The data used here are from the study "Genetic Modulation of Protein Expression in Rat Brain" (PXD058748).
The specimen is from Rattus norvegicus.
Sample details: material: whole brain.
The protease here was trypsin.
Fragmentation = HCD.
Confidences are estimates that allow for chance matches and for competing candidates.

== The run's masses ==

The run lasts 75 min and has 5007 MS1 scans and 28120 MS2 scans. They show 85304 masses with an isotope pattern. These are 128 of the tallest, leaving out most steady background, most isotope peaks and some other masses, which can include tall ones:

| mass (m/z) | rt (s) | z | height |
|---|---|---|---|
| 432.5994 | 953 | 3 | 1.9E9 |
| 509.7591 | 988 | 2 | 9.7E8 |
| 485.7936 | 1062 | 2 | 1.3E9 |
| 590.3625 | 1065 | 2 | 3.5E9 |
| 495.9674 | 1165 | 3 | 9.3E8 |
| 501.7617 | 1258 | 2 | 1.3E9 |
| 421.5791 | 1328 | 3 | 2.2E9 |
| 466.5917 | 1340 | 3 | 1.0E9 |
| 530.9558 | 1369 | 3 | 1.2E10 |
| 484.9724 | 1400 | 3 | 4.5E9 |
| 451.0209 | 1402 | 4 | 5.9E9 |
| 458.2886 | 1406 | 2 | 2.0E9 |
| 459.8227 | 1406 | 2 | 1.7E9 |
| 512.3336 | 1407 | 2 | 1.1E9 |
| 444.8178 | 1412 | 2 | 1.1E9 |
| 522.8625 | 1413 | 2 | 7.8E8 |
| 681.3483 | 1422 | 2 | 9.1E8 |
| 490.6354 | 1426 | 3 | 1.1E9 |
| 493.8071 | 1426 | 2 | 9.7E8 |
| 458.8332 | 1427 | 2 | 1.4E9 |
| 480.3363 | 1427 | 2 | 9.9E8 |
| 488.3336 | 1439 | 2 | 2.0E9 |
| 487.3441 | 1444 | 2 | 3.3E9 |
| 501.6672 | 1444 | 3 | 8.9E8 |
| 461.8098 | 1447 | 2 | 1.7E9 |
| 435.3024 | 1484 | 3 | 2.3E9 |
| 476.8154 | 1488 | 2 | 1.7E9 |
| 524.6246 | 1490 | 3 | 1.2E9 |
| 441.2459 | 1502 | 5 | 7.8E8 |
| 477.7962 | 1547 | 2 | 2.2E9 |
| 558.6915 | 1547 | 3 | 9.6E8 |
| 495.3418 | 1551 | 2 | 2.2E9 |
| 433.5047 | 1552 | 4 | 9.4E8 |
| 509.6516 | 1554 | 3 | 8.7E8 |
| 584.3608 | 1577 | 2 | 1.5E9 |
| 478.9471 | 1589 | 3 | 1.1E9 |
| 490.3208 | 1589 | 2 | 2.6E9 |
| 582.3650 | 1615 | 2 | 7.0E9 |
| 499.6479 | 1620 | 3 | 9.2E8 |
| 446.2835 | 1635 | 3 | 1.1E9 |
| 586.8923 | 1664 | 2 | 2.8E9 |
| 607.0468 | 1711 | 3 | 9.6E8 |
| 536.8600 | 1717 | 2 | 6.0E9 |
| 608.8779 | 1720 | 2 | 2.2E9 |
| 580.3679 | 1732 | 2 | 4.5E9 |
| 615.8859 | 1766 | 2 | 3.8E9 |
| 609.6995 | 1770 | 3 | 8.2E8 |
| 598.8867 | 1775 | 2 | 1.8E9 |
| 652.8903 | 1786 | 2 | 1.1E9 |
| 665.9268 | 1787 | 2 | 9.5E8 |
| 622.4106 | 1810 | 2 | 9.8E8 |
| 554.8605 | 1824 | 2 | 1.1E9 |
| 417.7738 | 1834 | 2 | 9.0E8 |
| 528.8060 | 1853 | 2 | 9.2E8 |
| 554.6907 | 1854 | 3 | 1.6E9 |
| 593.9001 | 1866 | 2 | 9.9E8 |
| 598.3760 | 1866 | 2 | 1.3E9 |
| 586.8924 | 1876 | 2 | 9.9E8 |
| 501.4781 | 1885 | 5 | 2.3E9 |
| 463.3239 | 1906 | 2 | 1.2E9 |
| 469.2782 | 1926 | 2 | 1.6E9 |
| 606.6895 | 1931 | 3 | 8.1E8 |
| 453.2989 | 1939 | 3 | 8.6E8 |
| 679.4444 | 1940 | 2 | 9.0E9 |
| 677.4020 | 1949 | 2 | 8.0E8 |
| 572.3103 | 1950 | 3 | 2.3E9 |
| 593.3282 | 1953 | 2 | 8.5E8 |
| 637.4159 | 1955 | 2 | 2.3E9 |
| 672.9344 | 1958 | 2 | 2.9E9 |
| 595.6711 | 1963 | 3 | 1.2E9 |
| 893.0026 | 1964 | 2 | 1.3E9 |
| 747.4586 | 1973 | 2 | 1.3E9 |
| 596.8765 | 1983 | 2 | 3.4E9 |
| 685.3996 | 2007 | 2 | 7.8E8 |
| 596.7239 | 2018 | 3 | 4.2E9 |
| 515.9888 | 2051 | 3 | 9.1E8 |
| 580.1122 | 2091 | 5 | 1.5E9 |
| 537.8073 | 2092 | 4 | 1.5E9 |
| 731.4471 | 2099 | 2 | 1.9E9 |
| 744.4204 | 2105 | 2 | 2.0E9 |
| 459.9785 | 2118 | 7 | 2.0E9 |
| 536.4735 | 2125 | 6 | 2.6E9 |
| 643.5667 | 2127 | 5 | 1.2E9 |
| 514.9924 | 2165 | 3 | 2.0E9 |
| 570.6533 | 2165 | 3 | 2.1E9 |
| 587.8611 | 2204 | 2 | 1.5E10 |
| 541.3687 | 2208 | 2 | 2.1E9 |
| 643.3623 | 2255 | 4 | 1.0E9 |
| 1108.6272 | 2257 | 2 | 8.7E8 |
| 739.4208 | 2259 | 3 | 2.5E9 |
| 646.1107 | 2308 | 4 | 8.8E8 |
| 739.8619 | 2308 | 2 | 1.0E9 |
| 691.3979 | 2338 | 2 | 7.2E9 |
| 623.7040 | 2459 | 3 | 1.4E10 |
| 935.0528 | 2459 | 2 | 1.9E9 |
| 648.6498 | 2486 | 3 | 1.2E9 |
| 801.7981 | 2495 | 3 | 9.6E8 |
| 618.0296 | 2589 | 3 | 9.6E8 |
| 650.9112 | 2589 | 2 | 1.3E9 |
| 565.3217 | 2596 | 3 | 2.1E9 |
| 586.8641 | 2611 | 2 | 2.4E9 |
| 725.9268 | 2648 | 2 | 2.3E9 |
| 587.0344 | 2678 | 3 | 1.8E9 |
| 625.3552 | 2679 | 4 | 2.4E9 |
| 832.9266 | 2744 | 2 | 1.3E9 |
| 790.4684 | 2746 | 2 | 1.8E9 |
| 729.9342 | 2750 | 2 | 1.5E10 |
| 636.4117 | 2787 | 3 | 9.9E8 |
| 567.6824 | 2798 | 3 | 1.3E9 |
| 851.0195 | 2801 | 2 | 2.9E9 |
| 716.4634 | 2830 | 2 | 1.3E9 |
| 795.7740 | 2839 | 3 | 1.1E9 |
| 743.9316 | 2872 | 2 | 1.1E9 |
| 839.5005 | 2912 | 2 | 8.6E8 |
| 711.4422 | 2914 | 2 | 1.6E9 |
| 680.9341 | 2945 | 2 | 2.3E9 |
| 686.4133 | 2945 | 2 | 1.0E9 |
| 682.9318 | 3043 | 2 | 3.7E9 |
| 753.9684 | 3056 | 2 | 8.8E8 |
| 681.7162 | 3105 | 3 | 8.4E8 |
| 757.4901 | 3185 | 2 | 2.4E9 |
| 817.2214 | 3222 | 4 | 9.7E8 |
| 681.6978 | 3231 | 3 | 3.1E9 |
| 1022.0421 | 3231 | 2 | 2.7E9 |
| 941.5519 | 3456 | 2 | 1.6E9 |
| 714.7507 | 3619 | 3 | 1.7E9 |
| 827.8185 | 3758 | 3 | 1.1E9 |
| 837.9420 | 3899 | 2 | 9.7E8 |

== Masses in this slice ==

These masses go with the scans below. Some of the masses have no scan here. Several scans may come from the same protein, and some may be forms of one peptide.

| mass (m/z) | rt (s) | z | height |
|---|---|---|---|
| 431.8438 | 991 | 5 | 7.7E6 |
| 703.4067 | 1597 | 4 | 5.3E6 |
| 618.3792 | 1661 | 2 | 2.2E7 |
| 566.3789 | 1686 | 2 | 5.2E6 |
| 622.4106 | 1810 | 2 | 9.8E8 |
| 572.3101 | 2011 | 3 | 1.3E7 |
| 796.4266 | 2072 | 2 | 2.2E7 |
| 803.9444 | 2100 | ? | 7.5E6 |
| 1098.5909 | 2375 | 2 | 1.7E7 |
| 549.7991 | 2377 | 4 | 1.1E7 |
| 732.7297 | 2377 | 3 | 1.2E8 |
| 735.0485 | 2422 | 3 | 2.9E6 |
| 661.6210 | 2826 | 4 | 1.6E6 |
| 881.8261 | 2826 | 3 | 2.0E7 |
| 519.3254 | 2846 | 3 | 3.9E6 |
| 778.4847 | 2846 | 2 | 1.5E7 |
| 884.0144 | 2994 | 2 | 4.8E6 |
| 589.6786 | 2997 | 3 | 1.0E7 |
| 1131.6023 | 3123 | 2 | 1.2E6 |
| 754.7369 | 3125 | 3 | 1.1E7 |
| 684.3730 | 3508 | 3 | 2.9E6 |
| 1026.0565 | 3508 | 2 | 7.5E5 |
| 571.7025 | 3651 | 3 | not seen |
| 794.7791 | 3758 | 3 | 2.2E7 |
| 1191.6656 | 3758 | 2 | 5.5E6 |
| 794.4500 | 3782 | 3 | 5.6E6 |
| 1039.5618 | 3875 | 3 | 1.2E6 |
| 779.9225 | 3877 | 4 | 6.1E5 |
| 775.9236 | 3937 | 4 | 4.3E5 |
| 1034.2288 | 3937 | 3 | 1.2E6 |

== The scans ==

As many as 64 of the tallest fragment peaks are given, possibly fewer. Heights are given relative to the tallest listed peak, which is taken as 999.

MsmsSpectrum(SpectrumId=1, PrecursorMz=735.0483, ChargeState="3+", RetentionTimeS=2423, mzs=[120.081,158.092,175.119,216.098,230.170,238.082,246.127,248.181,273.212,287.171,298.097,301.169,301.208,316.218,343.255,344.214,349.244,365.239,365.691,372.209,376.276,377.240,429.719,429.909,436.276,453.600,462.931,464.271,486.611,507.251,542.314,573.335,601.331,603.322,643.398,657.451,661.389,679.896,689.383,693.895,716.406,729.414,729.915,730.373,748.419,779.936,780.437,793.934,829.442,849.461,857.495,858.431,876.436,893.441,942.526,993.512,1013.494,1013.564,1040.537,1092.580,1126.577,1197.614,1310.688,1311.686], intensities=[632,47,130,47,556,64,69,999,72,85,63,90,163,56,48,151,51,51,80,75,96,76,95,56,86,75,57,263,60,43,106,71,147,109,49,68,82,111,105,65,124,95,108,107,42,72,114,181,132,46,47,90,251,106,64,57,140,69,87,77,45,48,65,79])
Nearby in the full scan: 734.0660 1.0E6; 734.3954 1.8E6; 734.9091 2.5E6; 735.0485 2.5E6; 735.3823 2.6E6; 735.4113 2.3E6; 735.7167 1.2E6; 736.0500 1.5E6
Peak assignments: 175.12 = y1+ +R | 603.32 = y6+ | 716.41 = y7+ +I | 876.44 = y8+ +C[+57.0215] | 1013.49 = y9+ +H | 507.25 = y9++ | 1126.58 = y10+ +L | 1197.61 = y11+ +A | 344.21 = b1+ +[+229.1629]-N | 542.31 = b3+ +PT | 689.38 = b4+ +F | 893.44 = b6+ +M[+15.9949]G | 158.09 = y1-NH3+ | 858.43 = y8-H2O+ | 429.72 = y8-H2O++ | 829.44 = b6-CH4SO+ | 942.53 = b7-CH4SO+ | 1013.56 = b8-CH4SO+ | 316.22 = a1+ | 661.39 = a4+ | 120.08 = imm. F | 230.17 = intact tag
Top candidate: [+229.1629]-NPTFM[+15.9949]GLALHC[+57.0215]IANVGSR
P(correct): 99%
From: AP-2 complex subunit alpha-2 (Ap2a2, P18484)

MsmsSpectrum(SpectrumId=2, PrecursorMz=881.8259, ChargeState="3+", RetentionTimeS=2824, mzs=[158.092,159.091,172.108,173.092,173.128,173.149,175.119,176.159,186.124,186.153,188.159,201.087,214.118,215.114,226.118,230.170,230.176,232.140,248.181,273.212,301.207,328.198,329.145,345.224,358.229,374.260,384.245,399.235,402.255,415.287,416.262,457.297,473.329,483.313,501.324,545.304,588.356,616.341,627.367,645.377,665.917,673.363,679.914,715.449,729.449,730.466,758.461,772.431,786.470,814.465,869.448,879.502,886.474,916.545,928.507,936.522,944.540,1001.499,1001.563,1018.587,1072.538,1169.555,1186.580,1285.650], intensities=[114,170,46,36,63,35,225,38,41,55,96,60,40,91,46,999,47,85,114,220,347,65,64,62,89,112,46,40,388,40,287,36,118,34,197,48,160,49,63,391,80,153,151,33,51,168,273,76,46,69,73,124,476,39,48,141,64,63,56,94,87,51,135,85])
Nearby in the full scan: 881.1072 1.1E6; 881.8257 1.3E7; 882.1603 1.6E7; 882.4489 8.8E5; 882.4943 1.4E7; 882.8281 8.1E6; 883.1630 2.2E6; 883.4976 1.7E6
Peak assignments: 175.12 = y1+ +R | 232.14 = y2+ +G | 345.22 = y3+ +L | 416.26 = y4+ +A | 545.30 = y5+ +E | 616.34 = y6+ +A | 673.36 = y7+ +G | 772.43 = y8+ +V | 886.47 = y9+ +N | 1001.50 = y10+ +D | 1072.54 = y11+ +A | 1186.58 = y12+ +N | 1285.65 = y13+ +V | 301.21 = b1+ +[+229.1629]-A | 402.26 = b2+ +T | 501.32 = b3+ +V | 588.36 = b4+ +S | 645.38 = b5+ +G | 758.46 = b6+ +L | 944.54 = b7+ +W | 1001.56 = b8+ +G | 679.91 = b9++ +K[+229.1629] | 729.45 = b10++ +V | 786.47 = b11++ +N | 879.50 = b13++ +AD | 936.52 = b14++ +N | 158.09 = y1-NH3+ | 215.11 = y2-NH3+ | 328.20 = y3-NH3+ | 399.24 = y4-NH3+ | 869.45 = y9-NH3+ | 1169.56 = y12-NH3+ | 384.25 = b2-H2O+ | 483.31 = b3-H2O+ | 627.37 = b5-H2O+ | 273.21 = a1+ | 374.26 = a2+ | 473.33 = a3+ | 730.47 = a6+ | 916.55 = a7+ | 173.09 = int(AE-CO) | 186.12 = int(VN-CO) | 201.09 = int(AE) | 214.12 = int(VN) | 329.15 = int(DNV) | 415.29 = int(GK[+229.1629]) | 159.09 = imm. W | 230.17 = intact tag
Top candidate: [+229.1629]-ATVSGLWGK[+229.1629]VNADNVGAEALGR
P(correct): 99%
From: Hemoglobin subunit beta-2 (P11517) (or a close relative)

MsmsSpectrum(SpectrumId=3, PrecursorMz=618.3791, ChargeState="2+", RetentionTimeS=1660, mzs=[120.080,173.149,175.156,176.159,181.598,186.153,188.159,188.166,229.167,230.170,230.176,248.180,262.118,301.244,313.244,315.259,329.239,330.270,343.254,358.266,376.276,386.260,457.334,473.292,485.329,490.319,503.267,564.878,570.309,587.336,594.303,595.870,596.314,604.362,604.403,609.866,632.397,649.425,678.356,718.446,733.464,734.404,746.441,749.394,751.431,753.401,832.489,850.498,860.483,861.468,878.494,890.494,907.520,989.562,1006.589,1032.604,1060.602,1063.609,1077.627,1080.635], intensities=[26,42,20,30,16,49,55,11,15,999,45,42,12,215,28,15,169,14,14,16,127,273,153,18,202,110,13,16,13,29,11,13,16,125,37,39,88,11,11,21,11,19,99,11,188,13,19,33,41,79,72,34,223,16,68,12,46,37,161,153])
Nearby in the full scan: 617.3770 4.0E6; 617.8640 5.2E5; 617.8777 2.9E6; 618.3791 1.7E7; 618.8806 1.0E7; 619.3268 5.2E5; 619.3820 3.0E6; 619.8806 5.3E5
Peak assignments: 376.28 = y1+ +K[+229.1629] | 490.32 = y2+ +N | 604.36 = y3+ +N | 751.43 = y4+ +F | 850.50 = y5+ +V | 907.52 = y6+ +G | 329.24 = b1+ +[+229.1629]-V | 386.26 = b2+ +G | 485.33 = b3+ +V | 632.40 = b4+ +F | 746.44 = b5+ +N | 860.48 = b6+ +N | 473.29 = y2-NH3+ | 587.34 = y3-NH3+ | 734.40 = y4-NH3+ | 890.49 = y6-NH3+ | 301.24 = a1+ | 358.27 = a2+ | 457.33 = a3+ | 604.40 = a4+ | 718.45 = a5+ | 832.49 = a6+ | 609.87 = parent-NH3++ | 262.12 = int(FN) | 120.08 = imm. F | 230.17 = intact tag
Top candidate: [+229.1629]-VGVFNNK[+229.1629]
P(correct): 99%
From: Contactin-4 (Cntn4, Q62845)

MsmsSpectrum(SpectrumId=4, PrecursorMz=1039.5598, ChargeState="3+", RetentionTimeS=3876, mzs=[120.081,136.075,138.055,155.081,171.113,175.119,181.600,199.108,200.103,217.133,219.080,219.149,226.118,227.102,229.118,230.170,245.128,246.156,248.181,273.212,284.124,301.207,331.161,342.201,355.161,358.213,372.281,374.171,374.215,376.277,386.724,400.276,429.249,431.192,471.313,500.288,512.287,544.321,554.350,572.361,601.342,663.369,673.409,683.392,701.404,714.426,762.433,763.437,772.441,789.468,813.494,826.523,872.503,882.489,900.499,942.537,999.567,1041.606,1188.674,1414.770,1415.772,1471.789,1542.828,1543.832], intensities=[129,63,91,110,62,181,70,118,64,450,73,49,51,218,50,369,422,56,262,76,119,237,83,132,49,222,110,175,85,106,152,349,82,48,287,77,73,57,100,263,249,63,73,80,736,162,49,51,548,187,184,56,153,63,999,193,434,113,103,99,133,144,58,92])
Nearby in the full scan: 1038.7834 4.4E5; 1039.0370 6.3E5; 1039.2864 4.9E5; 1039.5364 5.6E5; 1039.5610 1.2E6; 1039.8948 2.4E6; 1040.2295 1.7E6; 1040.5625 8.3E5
Peak assignments: 175.12 = y1+ +R | 246.16 = y2+ +A | 374.22 = y4+ +GA | 544.32 = y6+ +GL | 601.34 = y7+ +G | 714.43 = y8+ +I | 813.49 = y9+ +V | 942.54 = y10+ +E | 1041.61 = y11+ +V | 1188.67 = y12+ +F | 1414.77 = y14+ +PE | 1471.79 = y15+ +G | 1542.83 = y16+ +A | 301.21 = b1+ +[+229.1629]-A | 400.28 = b2+ +V | 471.31 = b3+ +A | 572.36 = b4+ +T | 701.40 = b5+ +E | 772.44 = b6+ +A | 900.50 = b7+ +Q | 999.57 = b8+ +V | 554.35 = b4-H2O+ | 683.39 = b5-H2O+ | 882.49 = b7-H2O+ | 273.21 = a1+ | 372.28 = a2+ | 673.41 = a5+ | 872.50 = a7+ | 155.08 = int(GP) | 171.11 = int(VA) | 199.11 = int(PE-CO) | 200.10 = int(AQ) | 217.13 = int(PF-CO) | 219.08 = int(AM[+15.9949]) | 226.12 = int(AGP) | 227.10 = int(PE) | 229.12 = int(VE) | 245.13 = int(PF) | 284.12 = int(GPE) | 342.20 = int(EVI) | 355.16 = int(AGPE) | 358.21 = int(PFL) | 374.17 = int(PEF) | 429.25 = int(PFLA) | 431.19 = int(GPEF) | 120.08 = imm. F | 230.17 = intact tag | 1415.77 = y14+ 13C | 1543.83 = y16+ 13C
Top candidate: [+229.1629]-AVATEAQVPFLAM[+15.9949]AGPEFVEVIGGLGAAR
P(correct): 99%
From: Mitochondrial inner membrane m-AAA protease component paraplegin (Spg7, Q7TT47)

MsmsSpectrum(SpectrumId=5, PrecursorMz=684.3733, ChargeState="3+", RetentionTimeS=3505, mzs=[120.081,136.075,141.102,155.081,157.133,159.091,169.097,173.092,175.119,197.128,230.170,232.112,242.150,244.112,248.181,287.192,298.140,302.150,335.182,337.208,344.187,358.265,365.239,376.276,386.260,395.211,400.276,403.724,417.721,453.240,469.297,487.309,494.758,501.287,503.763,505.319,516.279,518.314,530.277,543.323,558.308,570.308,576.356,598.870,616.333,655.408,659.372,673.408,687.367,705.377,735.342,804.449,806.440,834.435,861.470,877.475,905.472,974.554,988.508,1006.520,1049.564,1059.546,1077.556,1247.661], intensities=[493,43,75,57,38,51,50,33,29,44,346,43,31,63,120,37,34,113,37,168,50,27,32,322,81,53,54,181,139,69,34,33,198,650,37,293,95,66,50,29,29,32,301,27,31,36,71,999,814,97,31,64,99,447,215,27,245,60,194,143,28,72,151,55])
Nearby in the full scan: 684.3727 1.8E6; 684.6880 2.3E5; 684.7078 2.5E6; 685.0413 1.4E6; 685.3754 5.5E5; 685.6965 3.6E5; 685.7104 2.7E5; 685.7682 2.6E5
Peak assignments: 376.28 = y1+ +K[+229.1629] | 505.32 = y2+ +E | 576.36 = y3+ +A | 673.41 = y4+ +P | 337.21 = y4++ | 804.45 = y5+ +M | 861.47 = y6+ +G | 974.55 = y7+ +I | 287.19 = b1+ +[+229.1629]-G | 386.26 = b2+ +V | 501.29 = b3+ +D | 687.37 = b4+ +W | 834.44 = b5+ +F | 905.47 = b6+ +A | 1006.52 = b7+ +T | 1077.56 = b8+ +A | 1247.66 = b10+ +IG | 487.31 = y2-H2O+ | 988.51 = b7-H2O+ | 1059.55 = b8-H2O+ | 358.27 = a2+ | 659.37 = a4+ | 806.44 = a5+ | 877.48 = a6+ | 1049.56 = a8+ | 141.10 = int(PA-CO) | 155.08 = int(AT-H2O) | 169.10 = int(PA) | 173.09 = int(AT) | 242.15 = int(AIG) | 298.14 = int(PAE) | 120.08 = imm. F | 159.09 = imm. W | 230.17 = intact tag
Top candidate: [+229.1629]-GVDWFATAIGMPAEK[+229.1629]
P(correct): 99%
From: Major facilitator superfamily domain containing 10 (Mfsd10, D3ZD83)

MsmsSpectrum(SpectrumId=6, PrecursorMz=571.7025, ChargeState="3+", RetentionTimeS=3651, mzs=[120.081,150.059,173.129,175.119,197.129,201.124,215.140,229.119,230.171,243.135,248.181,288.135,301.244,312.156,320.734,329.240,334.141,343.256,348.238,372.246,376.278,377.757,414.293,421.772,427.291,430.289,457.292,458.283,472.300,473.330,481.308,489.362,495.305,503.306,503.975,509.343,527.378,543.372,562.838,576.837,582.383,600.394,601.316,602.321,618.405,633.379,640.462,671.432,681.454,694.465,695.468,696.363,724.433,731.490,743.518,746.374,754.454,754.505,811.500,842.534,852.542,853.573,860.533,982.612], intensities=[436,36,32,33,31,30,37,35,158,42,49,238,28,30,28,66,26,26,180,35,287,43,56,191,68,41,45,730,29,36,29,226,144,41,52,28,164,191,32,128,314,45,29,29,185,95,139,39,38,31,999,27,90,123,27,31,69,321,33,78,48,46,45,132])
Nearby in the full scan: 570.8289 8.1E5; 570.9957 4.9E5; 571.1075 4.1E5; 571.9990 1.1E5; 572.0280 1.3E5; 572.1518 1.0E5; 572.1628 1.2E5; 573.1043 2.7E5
Peak assignments: 376.28 = y1+ +K[+229.1629] | 489.36 = y2+ +L | 618.41 = y3+ +E | 731.49 = y4+ +L | 860.53 = y5+ +E | 343.26 = b1+ +[+229.1629]-I | 414.29 = b2+ +A | 527.38 = b3+ +L | 640.46 = b4+ +L | 754.51 = b5+ +N | 853.57 = b6+ +V | 982.61 = b7+ +E | 600.39 = y3-H2O+ | 230.17 = intact tag
Top candidate: [+229.1629]-IALLNVELELK[+229.1629]
P(correct): 99%
From: T-complex protein 1 subunit eta (Cct7, A0A8I6AR12)

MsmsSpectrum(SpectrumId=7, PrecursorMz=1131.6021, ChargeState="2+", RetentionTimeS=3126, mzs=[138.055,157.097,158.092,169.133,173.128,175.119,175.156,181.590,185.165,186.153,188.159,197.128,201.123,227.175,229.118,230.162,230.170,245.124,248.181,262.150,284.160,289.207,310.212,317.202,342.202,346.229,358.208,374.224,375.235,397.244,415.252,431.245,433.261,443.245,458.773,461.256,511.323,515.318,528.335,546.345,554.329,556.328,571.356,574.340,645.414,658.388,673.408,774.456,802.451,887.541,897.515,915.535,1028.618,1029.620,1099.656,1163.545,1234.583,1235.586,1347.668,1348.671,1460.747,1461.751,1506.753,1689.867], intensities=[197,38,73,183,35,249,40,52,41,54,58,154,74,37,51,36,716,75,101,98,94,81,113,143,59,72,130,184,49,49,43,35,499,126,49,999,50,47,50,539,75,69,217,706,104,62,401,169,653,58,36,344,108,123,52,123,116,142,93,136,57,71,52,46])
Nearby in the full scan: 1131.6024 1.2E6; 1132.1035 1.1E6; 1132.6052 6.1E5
Peak assignments: 175.12 = y1+ +R | 262.15 = y2+ +S | 375.24 = y3+ +L | 571.36 = y5+ +PV | 658.39 = y6+ +S | 1163.55 = y12+ | 1234.58 = y13+ +A | 1347.67 = y14+ +L | 1460.75 = y15+ +L | 317.20 = b1+ +[+229.1629]-S | 374.22 = b2+ +G | 461.26 = b3+ +S | 574.34 = b4+ +I | 673.41 = b5+ +V | 802.45 = b6+ +E | 915.54 = b7+ +L | 1028.62 = b8+ +L | 1099.66 = b9+ +A | 158.09 = y1-NH3+ | 245.12 = y2-NH3+ | 358.21 = y3-NH3+ | 554.33 = y5-NH3+ | 443.25 = b3-H2O+ | 556.33 = b4-H2O+ | 289.21 = a1+ | 346.23 = a2+ | 433.26 = a3+ | 546.35 = a4+ | 645.41 = a5+ | 774.46 = a6+ | 887.54 = a7+ | 169.13 = int(PV-CO) | 173.13 = int(SI-CO) | 197.13 = int(PV) | 201.12 = int(SI) | 227.18 = int(LL) | 229.12 = int(VE) | 284.16 = int(SPV) | 310.21 = int(PVL) | 342.20 = int(IVE) | 397.24 = int(SPVL) | 230.17 = intact tag | 1029.62 = b8+ 13C | 1235.59 = y13+ 13C | 1348.67 = y14+ 13C | 1461.75 = y15+ 13C
Top candidate: [+229.1629]-SGSIVELLAGGGSSC[+57.0215]SPVLSR
P(correct): 99%
From: Huntingtin (Htt, P51111)

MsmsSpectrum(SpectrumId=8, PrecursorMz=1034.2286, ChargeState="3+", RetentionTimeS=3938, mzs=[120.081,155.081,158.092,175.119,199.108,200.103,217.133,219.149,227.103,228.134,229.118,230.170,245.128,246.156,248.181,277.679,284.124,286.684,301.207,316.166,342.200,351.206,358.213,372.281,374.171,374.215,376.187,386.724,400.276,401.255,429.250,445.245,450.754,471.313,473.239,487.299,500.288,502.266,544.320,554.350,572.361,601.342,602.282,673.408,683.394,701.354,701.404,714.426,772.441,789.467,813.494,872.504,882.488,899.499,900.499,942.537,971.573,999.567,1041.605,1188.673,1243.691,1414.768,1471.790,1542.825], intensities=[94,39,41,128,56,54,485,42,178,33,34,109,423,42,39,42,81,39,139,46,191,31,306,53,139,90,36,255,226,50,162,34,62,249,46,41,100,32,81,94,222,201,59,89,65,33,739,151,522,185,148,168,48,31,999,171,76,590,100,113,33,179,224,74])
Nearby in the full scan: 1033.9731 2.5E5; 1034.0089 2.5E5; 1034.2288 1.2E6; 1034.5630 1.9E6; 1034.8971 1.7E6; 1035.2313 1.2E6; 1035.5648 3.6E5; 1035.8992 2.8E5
Relative to scan 4, this peptide measures about 15.99 Da lighter. Shared peaks include that scan's y8+, y9+, y10+, y11+, y12+, y14+, y15+ and y16+.
Peak assignments: 175.12 = y1+ +R | 246.16 = y2+ +A | 374.22 = y4+ +GA | 487.30 = y5+ +L | 544.32 = y6+ +G | 601.34 = y7+ +G | 714.43 = y8+ +I | 813.49 = y9+ +V | 942.54 = y10+ +E | 1041.61 = y11+ +V | 1188.67 = y12+ +F | 1414.77 = y14+ +PE | 1471.79 = y15+ +G | 1542.83 = y16+ +A | 301.21 = b1+ +[+229.1629]-A | 400.28 = b2+ +V | 471.31 = b3+ +A | 572.36 = b4+ +T | 701.40 = b5+ +E | 772.44 = b6+ +A | 900.50 = b7+ +Q | 999.57 = b8+ +V | 1243.69 = b10+ +PF | 158.09 = y1-NH3+ | 554.35 = b4-H2O+ | 683.39 = b5-H2O+ | 882.49 = b7-H2O+ | 372.28 = a2+ | 673.41 = a5+ | 872.50 = a7+ | 971.57 = a8+ | 155.08 = int(GP) | 199.11 = int(PE-CO) | 200.10 = int(AQ) | 217.13 = int(PF-CO) | 227.10 = int(PE) | 228.13 = int(QV) | 229.12 = int(VE) | 245.13 = int(PF) | 284.12 = int(GPE) | 342.20 = int(EVI) | 358.21 = int(PFL) | 374.17 = int(PEF) | 376.19 = int(EFV) | 429.25 = int(PFLA) | 473.24 = int(PEFV) | 602.28 = int(PEFVE) | 701.35 = int(PEFVEV) | 120.08 = imm. F | 230.17 = intact tag
Top candidate: [+229.1629]-AVATEAQVPFLAMAGPEFVEVIGGLGAAR
P(correct): 99%
From: Mitochondrial inner membrane m-AAA protease component paraplegin (Spg7, Q7TT47)

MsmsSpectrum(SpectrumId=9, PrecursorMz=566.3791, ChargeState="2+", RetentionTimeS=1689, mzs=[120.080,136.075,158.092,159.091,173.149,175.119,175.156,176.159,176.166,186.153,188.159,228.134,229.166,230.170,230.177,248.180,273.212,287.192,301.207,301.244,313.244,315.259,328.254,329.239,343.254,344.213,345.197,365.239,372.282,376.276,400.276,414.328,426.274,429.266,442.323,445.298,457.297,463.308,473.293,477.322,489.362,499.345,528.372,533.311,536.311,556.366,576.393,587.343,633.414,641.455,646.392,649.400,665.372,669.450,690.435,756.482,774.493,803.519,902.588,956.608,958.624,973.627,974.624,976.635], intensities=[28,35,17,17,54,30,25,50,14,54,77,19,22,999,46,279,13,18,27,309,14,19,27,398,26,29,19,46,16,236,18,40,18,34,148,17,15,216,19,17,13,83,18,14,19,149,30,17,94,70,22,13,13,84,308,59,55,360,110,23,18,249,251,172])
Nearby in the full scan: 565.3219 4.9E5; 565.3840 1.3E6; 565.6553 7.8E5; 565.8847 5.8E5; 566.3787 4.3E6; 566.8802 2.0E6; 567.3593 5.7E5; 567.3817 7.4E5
Peak assignments: 376.28 = y1+ +K[+229.1629] | 463.31 = y2+ +S | 576.39 = y3+ +I | 633.41 = y4+ +G | 690.44 = y5+ +G | 803.52 = y6+ +I | 329.24 = b1+ +[+229.1629]-V | 442.32 = b2+ +I | 499.35 = b3+ +G | 556.37 = b4+ +G | 669.45 = b5+ +I | 756.48 = b6+ +S | 445.30 = y2-H2O+ | 301.24 = a1+ | 414.33 = a2+ | 528.37 = a4+ | 641.46 = a5+ | 228.13 = int(IGG) | 230.17 = intact tag
Top candidate: [+229.1629]-VIGGISK[+229.1629]
P(correct): 99%
From: Major facilitator superfamily domain containing 10 (Mfsd10, D3ZD83)

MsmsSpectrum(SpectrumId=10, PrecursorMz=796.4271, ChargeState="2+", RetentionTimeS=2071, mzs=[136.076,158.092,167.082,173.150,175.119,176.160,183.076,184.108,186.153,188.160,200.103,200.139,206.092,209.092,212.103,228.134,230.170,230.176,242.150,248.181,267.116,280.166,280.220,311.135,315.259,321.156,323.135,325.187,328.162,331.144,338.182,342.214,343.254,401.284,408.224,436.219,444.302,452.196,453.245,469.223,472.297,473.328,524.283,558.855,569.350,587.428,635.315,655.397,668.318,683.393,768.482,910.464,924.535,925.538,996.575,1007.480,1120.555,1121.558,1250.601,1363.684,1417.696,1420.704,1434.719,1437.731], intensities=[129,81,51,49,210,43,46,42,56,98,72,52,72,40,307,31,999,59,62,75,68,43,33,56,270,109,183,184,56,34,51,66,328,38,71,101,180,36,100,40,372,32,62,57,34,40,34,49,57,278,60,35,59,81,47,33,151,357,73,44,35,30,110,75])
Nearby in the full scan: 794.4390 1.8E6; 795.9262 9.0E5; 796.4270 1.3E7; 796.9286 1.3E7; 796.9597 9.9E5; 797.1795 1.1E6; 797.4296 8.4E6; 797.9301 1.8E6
Peak assignments: 175.12 = y1+ +R | 338.18 = y2+ +Y | 469.22 = y3+ +M | 668.32 = y5+ +AQ | 1120.56 = y9+ | 343.25 = b1+ +[+229.1629]-L | 472.30 = b2+ +E | 569.35 = b3+ +P | 683.39 = b4+ +N | 924.54 = b6+ +LQ | 158.09 = y1-NH3+ | 321.16 = y2-NH3+ | 452.20 = y3-NH3+ | 315.26 = a1+ | 444.30 = a2+ | 655.40 = a4+ | 325.19 = int(PNL) | 328.16 = int(QAQ) | 331.14 = int(AQM) | 453.25 = int(PNLQ) | 524.28 = int(PNLQA) | 136.08 = imm. Y | 230.17 = intact tag
Top candidate: [+229.1629]-LEPNLQAQMYR
P(correct): 99%
From: AP-2 complex subunit alpha-2 (Ap2a2, P18484)

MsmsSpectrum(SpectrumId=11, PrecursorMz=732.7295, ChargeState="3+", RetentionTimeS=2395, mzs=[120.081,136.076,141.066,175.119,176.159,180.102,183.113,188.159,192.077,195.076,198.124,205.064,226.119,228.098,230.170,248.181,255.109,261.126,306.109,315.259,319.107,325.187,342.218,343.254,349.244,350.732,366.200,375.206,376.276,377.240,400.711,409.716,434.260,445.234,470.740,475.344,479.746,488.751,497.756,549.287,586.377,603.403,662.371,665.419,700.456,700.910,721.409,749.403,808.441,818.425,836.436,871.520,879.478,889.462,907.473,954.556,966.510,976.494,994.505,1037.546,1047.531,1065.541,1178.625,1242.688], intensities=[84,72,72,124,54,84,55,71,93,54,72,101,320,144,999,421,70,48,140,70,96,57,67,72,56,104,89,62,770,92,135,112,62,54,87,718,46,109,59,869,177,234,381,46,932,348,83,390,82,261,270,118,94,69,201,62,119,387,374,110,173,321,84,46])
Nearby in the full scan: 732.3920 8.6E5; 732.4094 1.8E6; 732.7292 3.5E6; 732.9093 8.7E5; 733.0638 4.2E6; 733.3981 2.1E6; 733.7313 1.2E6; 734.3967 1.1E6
Peak assignments: 376.28 = y1+ +K[+229.1629] | 475.34 = y2+ +V | 603.40 = y3+ +Q | 700.46 = y4+ +P | 350.73 = y4++ | 871.52 = y6+ +GN | 377.24 = b1+ +[+229.1629]-F | 434.26 = b2+ +G | 549.29 = b3+ +D | 662.37 = b4+ +L | 749.40 = b5+ +S | 836.44 = b6+ +S | 907.47 = b7+ +A | 994.51 = b8+ +S | 1065.54 = b9+ +A | 1178.63 = b10+ +I | 586.38 = y3-NH3+ | 342.22 = y4-NH3++ | 954.56 = y7-CH4SO+ | 818.43 = b6-H2O+ | 889.46 = b7-H2O+ | 976.49 = b8-H2O+ | 1047.53 = b9-H2O+ | 349.24 = a1+ | 721.41 = a5+ | 808.44 = a6+ | 879.48 = a7+ | 966.51 = a8+ | 1037.55 = a9+ | 198.12 = int(PQ-CO) | 205.06 = int(M[+15.9949]G) | 226.12 = int(PQ) | 261.13 = int(IM[+15.9949]) | 319.11 = int(M[+15.9949]GN) | 325.19 = int(PQV) | 120.08 = imm. F | 230.17 = intact tag
Top candidate: [+229.1629]-FGDLSSASAIM[+15.9949]GNPQVK[+229.1629]
P(correct): 99%
From: Hemoglobin subunit beta-2 (P11517) (or a close relative)

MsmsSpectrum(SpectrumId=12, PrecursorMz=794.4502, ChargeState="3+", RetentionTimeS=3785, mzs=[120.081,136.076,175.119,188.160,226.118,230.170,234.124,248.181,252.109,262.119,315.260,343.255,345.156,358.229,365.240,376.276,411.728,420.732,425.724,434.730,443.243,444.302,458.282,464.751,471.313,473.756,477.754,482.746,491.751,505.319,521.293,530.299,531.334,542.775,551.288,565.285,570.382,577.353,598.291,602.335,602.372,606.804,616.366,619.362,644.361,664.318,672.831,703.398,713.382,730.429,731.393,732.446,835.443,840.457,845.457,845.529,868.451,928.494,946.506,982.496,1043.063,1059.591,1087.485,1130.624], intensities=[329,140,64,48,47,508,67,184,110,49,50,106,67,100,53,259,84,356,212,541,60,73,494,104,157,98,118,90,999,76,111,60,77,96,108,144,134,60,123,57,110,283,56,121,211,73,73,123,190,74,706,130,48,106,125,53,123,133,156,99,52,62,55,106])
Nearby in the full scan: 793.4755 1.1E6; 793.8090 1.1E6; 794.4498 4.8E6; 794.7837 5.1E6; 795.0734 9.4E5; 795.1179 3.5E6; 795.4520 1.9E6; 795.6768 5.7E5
Peak assignments: 376.28 = y1+ +K[+229.1629] | 505.32 = y2+ +E | 619.36 = y3+ +N | 732.45 = y4+ +L | 845.53 = y5+ +L | 444.30 = b2+ +[+229.1629]-TI | 531.33 = b3+ +S | 602.37 = b4+ +A | 730.43 = b5+ +Q | 845.46 = b6+ +D | 946.51 = b7+ +T | 1059.59 = b8+ +L | 1130.62 = b9+ +A | 602.34 = y3-NH3+ | 928.49 = b7-H2O+ | 136.08 = imm. Y | 230.17 = intact tag
Top candidate: [+229.1629]-TISAQDTLAYATALLNEK[+229.1629]
P(correct): 99%
From: ubiquitinyl hydrolase 1 (Usp24, A0A8I6A2B7)

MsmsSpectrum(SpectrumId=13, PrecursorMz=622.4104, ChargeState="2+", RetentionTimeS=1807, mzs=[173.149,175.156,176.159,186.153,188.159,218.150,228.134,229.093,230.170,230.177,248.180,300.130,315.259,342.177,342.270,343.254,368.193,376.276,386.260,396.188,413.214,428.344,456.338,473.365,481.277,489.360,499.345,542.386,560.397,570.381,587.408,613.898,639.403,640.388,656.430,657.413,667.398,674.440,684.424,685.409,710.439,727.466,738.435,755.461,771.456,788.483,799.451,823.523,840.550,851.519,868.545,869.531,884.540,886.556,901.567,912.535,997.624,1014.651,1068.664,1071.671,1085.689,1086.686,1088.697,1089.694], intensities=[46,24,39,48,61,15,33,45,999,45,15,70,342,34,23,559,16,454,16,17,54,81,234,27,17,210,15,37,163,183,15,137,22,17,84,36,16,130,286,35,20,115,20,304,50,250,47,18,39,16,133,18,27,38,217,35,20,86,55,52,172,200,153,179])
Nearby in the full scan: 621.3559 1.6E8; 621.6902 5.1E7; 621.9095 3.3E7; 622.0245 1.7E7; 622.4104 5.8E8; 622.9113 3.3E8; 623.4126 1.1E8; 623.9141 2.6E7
Peak assignments: 376.28 = y1+ +K[+229.1629] | 489.36 = y2+ +I | 560.40 = y3+ +A | 674.44 = y4+ +N | 788.48 = y5+ +N | 901.57 = y6+ +I | 343.25 = b1+ +[+229.1629]-L | 456.34 = b2+ +I | 570.38 = b3+ +N | 684.42 = b4+ +N | 755.46 = b5+ +A | 868.55 = b6+ +I | 656.43 = y4-H2O+ | 657.41 = y4-NH3+ | 771.46 = y5-NH3+ | 884.54 = y6-NH3+ | 667.40 = b4-NH3+ | 738.44 = b5-NH3+ | 851.52 = b6-NH3+ | 315.26 = a1+ | 428.34 = a2+ | 542.39 = a3+ | 727.47 = a5+ | 840.55 = a6+ | 613.90 = parent-NH3++ | 228.13 = int(IN) | 229.09 = int(NN) | 300.13 = int(NNA) | 342.18 = int(INN) | 413.21 = int(INNA) | 230.17 = intact tag
Top candidate: [+229.1629]-LINNAIK[+229.1629]
P(correct): 65%
Not ruled out: [+229.1629]-LLNNAIK[+229.1629] (35%)
From: AP-2 complex subunit alpha-2 (Ap2a2, P18484)

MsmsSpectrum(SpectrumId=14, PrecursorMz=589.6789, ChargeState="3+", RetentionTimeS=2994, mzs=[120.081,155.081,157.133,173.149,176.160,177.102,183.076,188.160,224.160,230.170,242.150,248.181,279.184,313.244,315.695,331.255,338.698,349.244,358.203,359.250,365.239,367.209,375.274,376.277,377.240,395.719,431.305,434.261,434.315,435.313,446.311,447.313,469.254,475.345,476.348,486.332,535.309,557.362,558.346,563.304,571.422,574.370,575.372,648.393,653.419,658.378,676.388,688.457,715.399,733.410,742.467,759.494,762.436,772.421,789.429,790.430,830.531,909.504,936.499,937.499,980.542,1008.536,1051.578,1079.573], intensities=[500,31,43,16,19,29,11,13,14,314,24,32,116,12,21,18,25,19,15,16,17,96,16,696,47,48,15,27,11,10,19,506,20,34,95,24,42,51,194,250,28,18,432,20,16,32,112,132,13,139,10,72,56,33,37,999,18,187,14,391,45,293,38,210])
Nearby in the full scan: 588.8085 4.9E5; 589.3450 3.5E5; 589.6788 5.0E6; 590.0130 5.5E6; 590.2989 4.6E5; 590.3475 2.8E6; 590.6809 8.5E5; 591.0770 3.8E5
Peak assignments: 376.28 = y1+ +K[+229.1629] | 447.31 = y2+ +A | 224.16 = y2++ | 575.37 = y3+ +Q | 688.46 = y4+ +I | 759.49 = y5+ +A | 830.53 = y6+ +A | 377.24 = b1+ +[+229.1629]-F | 434.26 = b2+ +G | 563.30 = b3+ +E | 676.39 = b4+ +L | 733.41 = b5+ +G | 790.43 = b6+ +G | 937.50 = b7+ +F | 1008.54 = b8+ +A | 1079.57 = b9+ +A | 359.25 = y1-NH3+ | 557.36 = y3-H2O+ | 558.35 = y3-NH3+ | 742.47 = y5-NH3+ | 658.38 = b4-H2O+ | 715.40 = b5-H2O+ | 772.42 = b6-H2O+ | 349.24 = a1+ | 535.31 = a3+ | 648.39 = a4+ | 762.44 = a6+ | 909.50 = a7+ | 980.54 = a8+ | 1051.58 = a9+ | 242.15 = int(IQ) | 120.08 = imm. F | 230.17 = intact tag
Top candidate: [+229.1629]-FGELGGFAAIQAK[+229.1629]
P(correct): 99%
From: ubiquitinyl hydrolase 1 (Usp24, A0A8I6A2B7)

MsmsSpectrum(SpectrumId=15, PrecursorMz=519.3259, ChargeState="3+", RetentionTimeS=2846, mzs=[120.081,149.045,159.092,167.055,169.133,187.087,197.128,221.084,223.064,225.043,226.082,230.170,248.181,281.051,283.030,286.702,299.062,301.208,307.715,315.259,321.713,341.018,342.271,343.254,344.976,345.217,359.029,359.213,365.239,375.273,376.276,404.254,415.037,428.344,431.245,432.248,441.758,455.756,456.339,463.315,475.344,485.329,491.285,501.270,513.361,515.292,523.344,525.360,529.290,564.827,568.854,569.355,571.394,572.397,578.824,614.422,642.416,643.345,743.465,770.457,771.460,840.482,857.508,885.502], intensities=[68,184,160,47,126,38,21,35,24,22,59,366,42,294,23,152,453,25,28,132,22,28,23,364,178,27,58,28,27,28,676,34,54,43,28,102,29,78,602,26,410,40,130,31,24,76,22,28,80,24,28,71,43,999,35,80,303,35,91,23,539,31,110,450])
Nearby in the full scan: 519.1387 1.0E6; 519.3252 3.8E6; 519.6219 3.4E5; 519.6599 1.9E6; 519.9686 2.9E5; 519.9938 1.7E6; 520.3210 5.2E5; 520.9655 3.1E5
Peak assignments: 376.28 = y1+ +K[+229.1629] | 475.34 = y2+ +V | 572.40 = y3+ +P | 286.70 = y3++ | 343.25 = b1+ +[+229.1629]-I | 456.34 = b2+ +L | 642.42 = b3+ +W | 771.46 = b4+ +E | 885.50 = b5+ +N | 315.26 = a1+ | 428.34 = a2+ | 614.42 = a3+ | 743.47 = a4+ | 857.51 = a5+ | 169.13 = int(VP-CO) | 197.13 = int(VP) | 159.09 = imm. W | 230.17 = intact tag
Top candidate: [+229.1629]-ILWENVPVK[+229.1629]
P(correct): 99%
From: Galactocerebrosidase (Galc, G3V6H1)

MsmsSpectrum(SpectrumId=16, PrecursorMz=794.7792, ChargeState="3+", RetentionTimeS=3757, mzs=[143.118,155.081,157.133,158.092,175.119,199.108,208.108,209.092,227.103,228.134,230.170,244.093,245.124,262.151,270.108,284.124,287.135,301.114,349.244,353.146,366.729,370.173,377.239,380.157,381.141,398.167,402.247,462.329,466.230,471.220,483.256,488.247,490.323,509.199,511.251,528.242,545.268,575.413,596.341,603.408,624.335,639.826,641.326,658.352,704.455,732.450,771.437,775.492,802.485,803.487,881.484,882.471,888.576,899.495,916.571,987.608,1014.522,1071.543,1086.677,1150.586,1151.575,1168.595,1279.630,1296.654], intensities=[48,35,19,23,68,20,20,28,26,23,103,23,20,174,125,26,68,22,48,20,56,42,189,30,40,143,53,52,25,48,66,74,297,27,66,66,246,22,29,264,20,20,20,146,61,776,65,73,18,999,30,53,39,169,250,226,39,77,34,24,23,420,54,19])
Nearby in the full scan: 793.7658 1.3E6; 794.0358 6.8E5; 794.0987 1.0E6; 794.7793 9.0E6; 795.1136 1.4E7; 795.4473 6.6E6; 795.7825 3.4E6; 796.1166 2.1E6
Peak assignments: 175.12 = y1+ +R | 262.15 = y2+ +S | 488.25 = y4+ +PE | 545.27 = y5+ +G | 658.35 = y6+ +L | 771.44 = y7+ +L | 899.50 = y8+ +Q | 1014.52 = y9+ +D | 1071.54 = y10+ +G | 1168.60 = y11+ +P | 1296.65 = y12+ +Q | 377.24 = b1+ +[+229.1629]-F | 490.32 = b2+ +I | 603.41 = b3+ +L | 732.45 = b4+ +E | 803.49 = b5+ +A | 916.57 = b6+ +I | 987.61 = b7+ +A | 1086.68 = b8+ +V | 158.09 = y1-NH3+ | 245.12 = y2-NH3+ | 471.22 = y4-NH3+ | 528.24 = y5-NH3+ | 641.33 = y6-NH3+ | 881.48 = y8-H2O+ | 882.47 = y8-NH3+ | 1150.59 = y11-H2O+ | 1151.58 = y11-NH3+ | 1279.63 = y12-NH3+ | 639.83 = y12-H2O++ | 349.24 = a1+ | 462.33 = a2+ | 575.41 = a3+ | 704.46 = a4+ | 775.49 = a5+ | 888.58 = a6+ | 155.08 = int(PG) | 199.11 = int(PE-CO) | 209.09 = int(PE-H2O) | 227.10 = int(PE) | 228.13 = int(VQ) | 244.09 = int(DQ) | 270.11 = int(PGD) | 284.12 = int(GPE) | 301.11 = int(GDQ) | 398.17 = int(QPGD) | 511.25 = int(PGDQL) | 624.34 = int(PGDQLL) | 230.17 = intact tag
Top candidate: [+229.1629]-FILEAIAVQPGDQLLGPESR
P(correct): 99%
From: Huntingtin (Htt, P51111)

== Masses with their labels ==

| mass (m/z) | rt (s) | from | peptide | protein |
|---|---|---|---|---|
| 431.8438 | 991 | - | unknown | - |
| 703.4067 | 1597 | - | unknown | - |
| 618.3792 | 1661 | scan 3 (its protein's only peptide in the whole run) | [+229.1629]-VGVFNNK[+229.1629] | Cntn4 (rests on one peptide) |
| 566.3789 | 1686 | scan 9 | [+229.1629]-VIGGISK[+229.1629] | Mfsd10 |
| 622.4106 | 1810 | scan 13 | [+229.1629]-LINNAIK[+229.1629] (I or L uncertain) | Ap2a2 |
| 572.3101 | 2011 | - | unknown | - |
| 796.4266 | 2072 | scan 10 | [+229.1629]-LEPNLQAQMYR | Ap2a2 |
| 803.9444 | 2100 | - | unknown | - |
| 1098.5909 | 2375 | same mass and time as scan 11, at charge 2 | [+229.1629]-FGDLSSASAIM[+15.9949]GNPQVK[+229.1629] | Hemoglobin subunit beta-2 (P11517) (or a close relative) |
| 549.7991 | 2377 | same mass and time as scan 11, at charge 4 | [+229.1629]-FGDLSSASAIM[+15.9949]GNPQVK[+229.1629] | Hemoglobin subunit beta-2 (P11517) (or a close relative) |
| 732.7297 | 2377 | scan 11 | [+229.1629]-FGDLSSASAIM[+15.9949]GNPQVK[+229.1629] | Hemoglobin subunit beta-2 (P11517) (or a close relative) |
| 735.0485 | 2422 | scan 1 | [+229.1629]-NPTFM[+15.9949]GLALHC[+57.0215]IANVGSR | Ap2a2 |
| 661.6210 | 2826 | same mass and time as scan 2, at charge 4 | [+229.1629]-ATVSGLWGK[+229.1629]VNADNVGAEALGR | Hemoglobin subunit beta-2 (P11517) (or a close relative) |
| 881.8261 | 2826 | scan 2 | [+229.1629]-ATVSGLWGK[+229.1629]VNADNVGAEALGR | Hemoglobin subunit beta-2 (P11517) (or a close relative) |
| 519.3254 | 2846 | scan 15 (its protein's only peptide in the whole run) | [+229.1629]-ILWENVPVK[+229.1629] | Galc (rests on one peptide) |
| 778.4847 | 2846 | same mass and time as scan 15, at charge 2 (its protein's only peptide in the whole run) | [+229.1629]-ILWENVPVK[+229.1629] | Galc (rests on one peptide) |
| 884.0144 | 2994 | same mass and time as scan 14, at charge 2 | [+229.1629]-FGELGGFAAIQAK[+229.1629] | Usp24 |
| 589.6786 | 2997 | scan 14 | [+229.1629]-FGELGGFAAIQAK[+229.1629] | Usp24 |
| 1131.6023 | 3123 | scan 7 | [+229.1629]-SGSIVELLAGGGSSC[+57.0215]SPVLSR | Htt |
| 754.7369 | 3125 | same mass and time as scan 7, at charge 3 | [+229.1629]-SGSIVELLAGGGSSC[+57.0215]SPVLSR | Htt |
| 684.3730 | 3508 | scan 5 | [+229.1629]-GVDWFATAIGMPAEK[+229.1629] | Mfsd10 |
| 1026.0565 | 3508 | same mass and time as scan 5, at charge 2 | [+229.1629]-GVDWFATAIGMPAEK[+229.1629] | Mfsd10 |
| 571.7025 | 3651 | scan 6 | [+229.1629]-IALLNVELELK[+229.1629] | Cct7 |
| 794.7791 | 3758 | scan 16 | [+229.1629]-FILEAIAVQPGDQLLGPESR | Htt |
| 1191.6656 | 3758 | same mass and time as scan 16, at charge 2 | [+229.1629]-FILEAIAVQPGDQLLGPESR | Htt |
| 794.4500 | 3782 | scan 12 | [+229.1629]-TISAQDTLAYATALLNEK[+229.1629] | Usp24 |
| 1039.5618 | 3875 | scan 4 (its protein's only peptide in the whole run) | [+229.1629]-AVATEAQVPFLAM[+15.9949]AGPEFVEVIGGLGAAR | Spg7 (rests on one peptide) |
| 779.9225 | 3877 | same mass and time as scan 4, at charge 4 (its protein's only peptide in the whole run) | [+229.1629]-AVATEAQVPFLAM[+15.9949]AGPEFVEVIGGLGAAR | Spg7 (rests on one peptide) |
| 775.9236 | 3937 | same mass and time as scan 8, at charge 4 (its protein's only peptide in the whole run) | [+229.1629]-AVATEAQVPFLAMAGPEFVEVIGGLGAAR | Spg7 (rests on one peptide) |
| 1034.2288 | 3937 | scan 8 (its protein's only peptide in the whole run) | [+229.1629]-AVATEAQVPFLAMAGPEFVEVIGGLGAAR | Spg7 (rests on one peptide) |

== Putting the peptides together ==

- Scans 1, 10 and 13: 3 peptides of AP-2 complex subunit alpha-2 (Ap2a2, P18484). These scans cover residues 111-117, 124-141 and 906-916 of its 938 residues.
- Scans 2 and 11: 2 peptides of Hemoglobin subunit beta-2 (P11517). These scans cover residues 10-31 and 46-62 of its 147 residues.
- Scans 5 and 9: 2 peptides of Major facilitator superfamily domain containing 10 (Mfsd10, D3ZD83). These scans cover residues 68-82 and 149-155 of its 537 residues.
- Scans 7 and 16: 2 peptides of Huntingtin (Htt, P51111). These scans cover residues 387-407 and 2283-2302 of its 3110 residues.
- Scans 12 and 14: 2 peptides of ubiquitinyl hydrolase 1 (Usp24, A0A8I6A2B7). These scans cover residues 285-297 and 2576-2593 of its 2637 residues.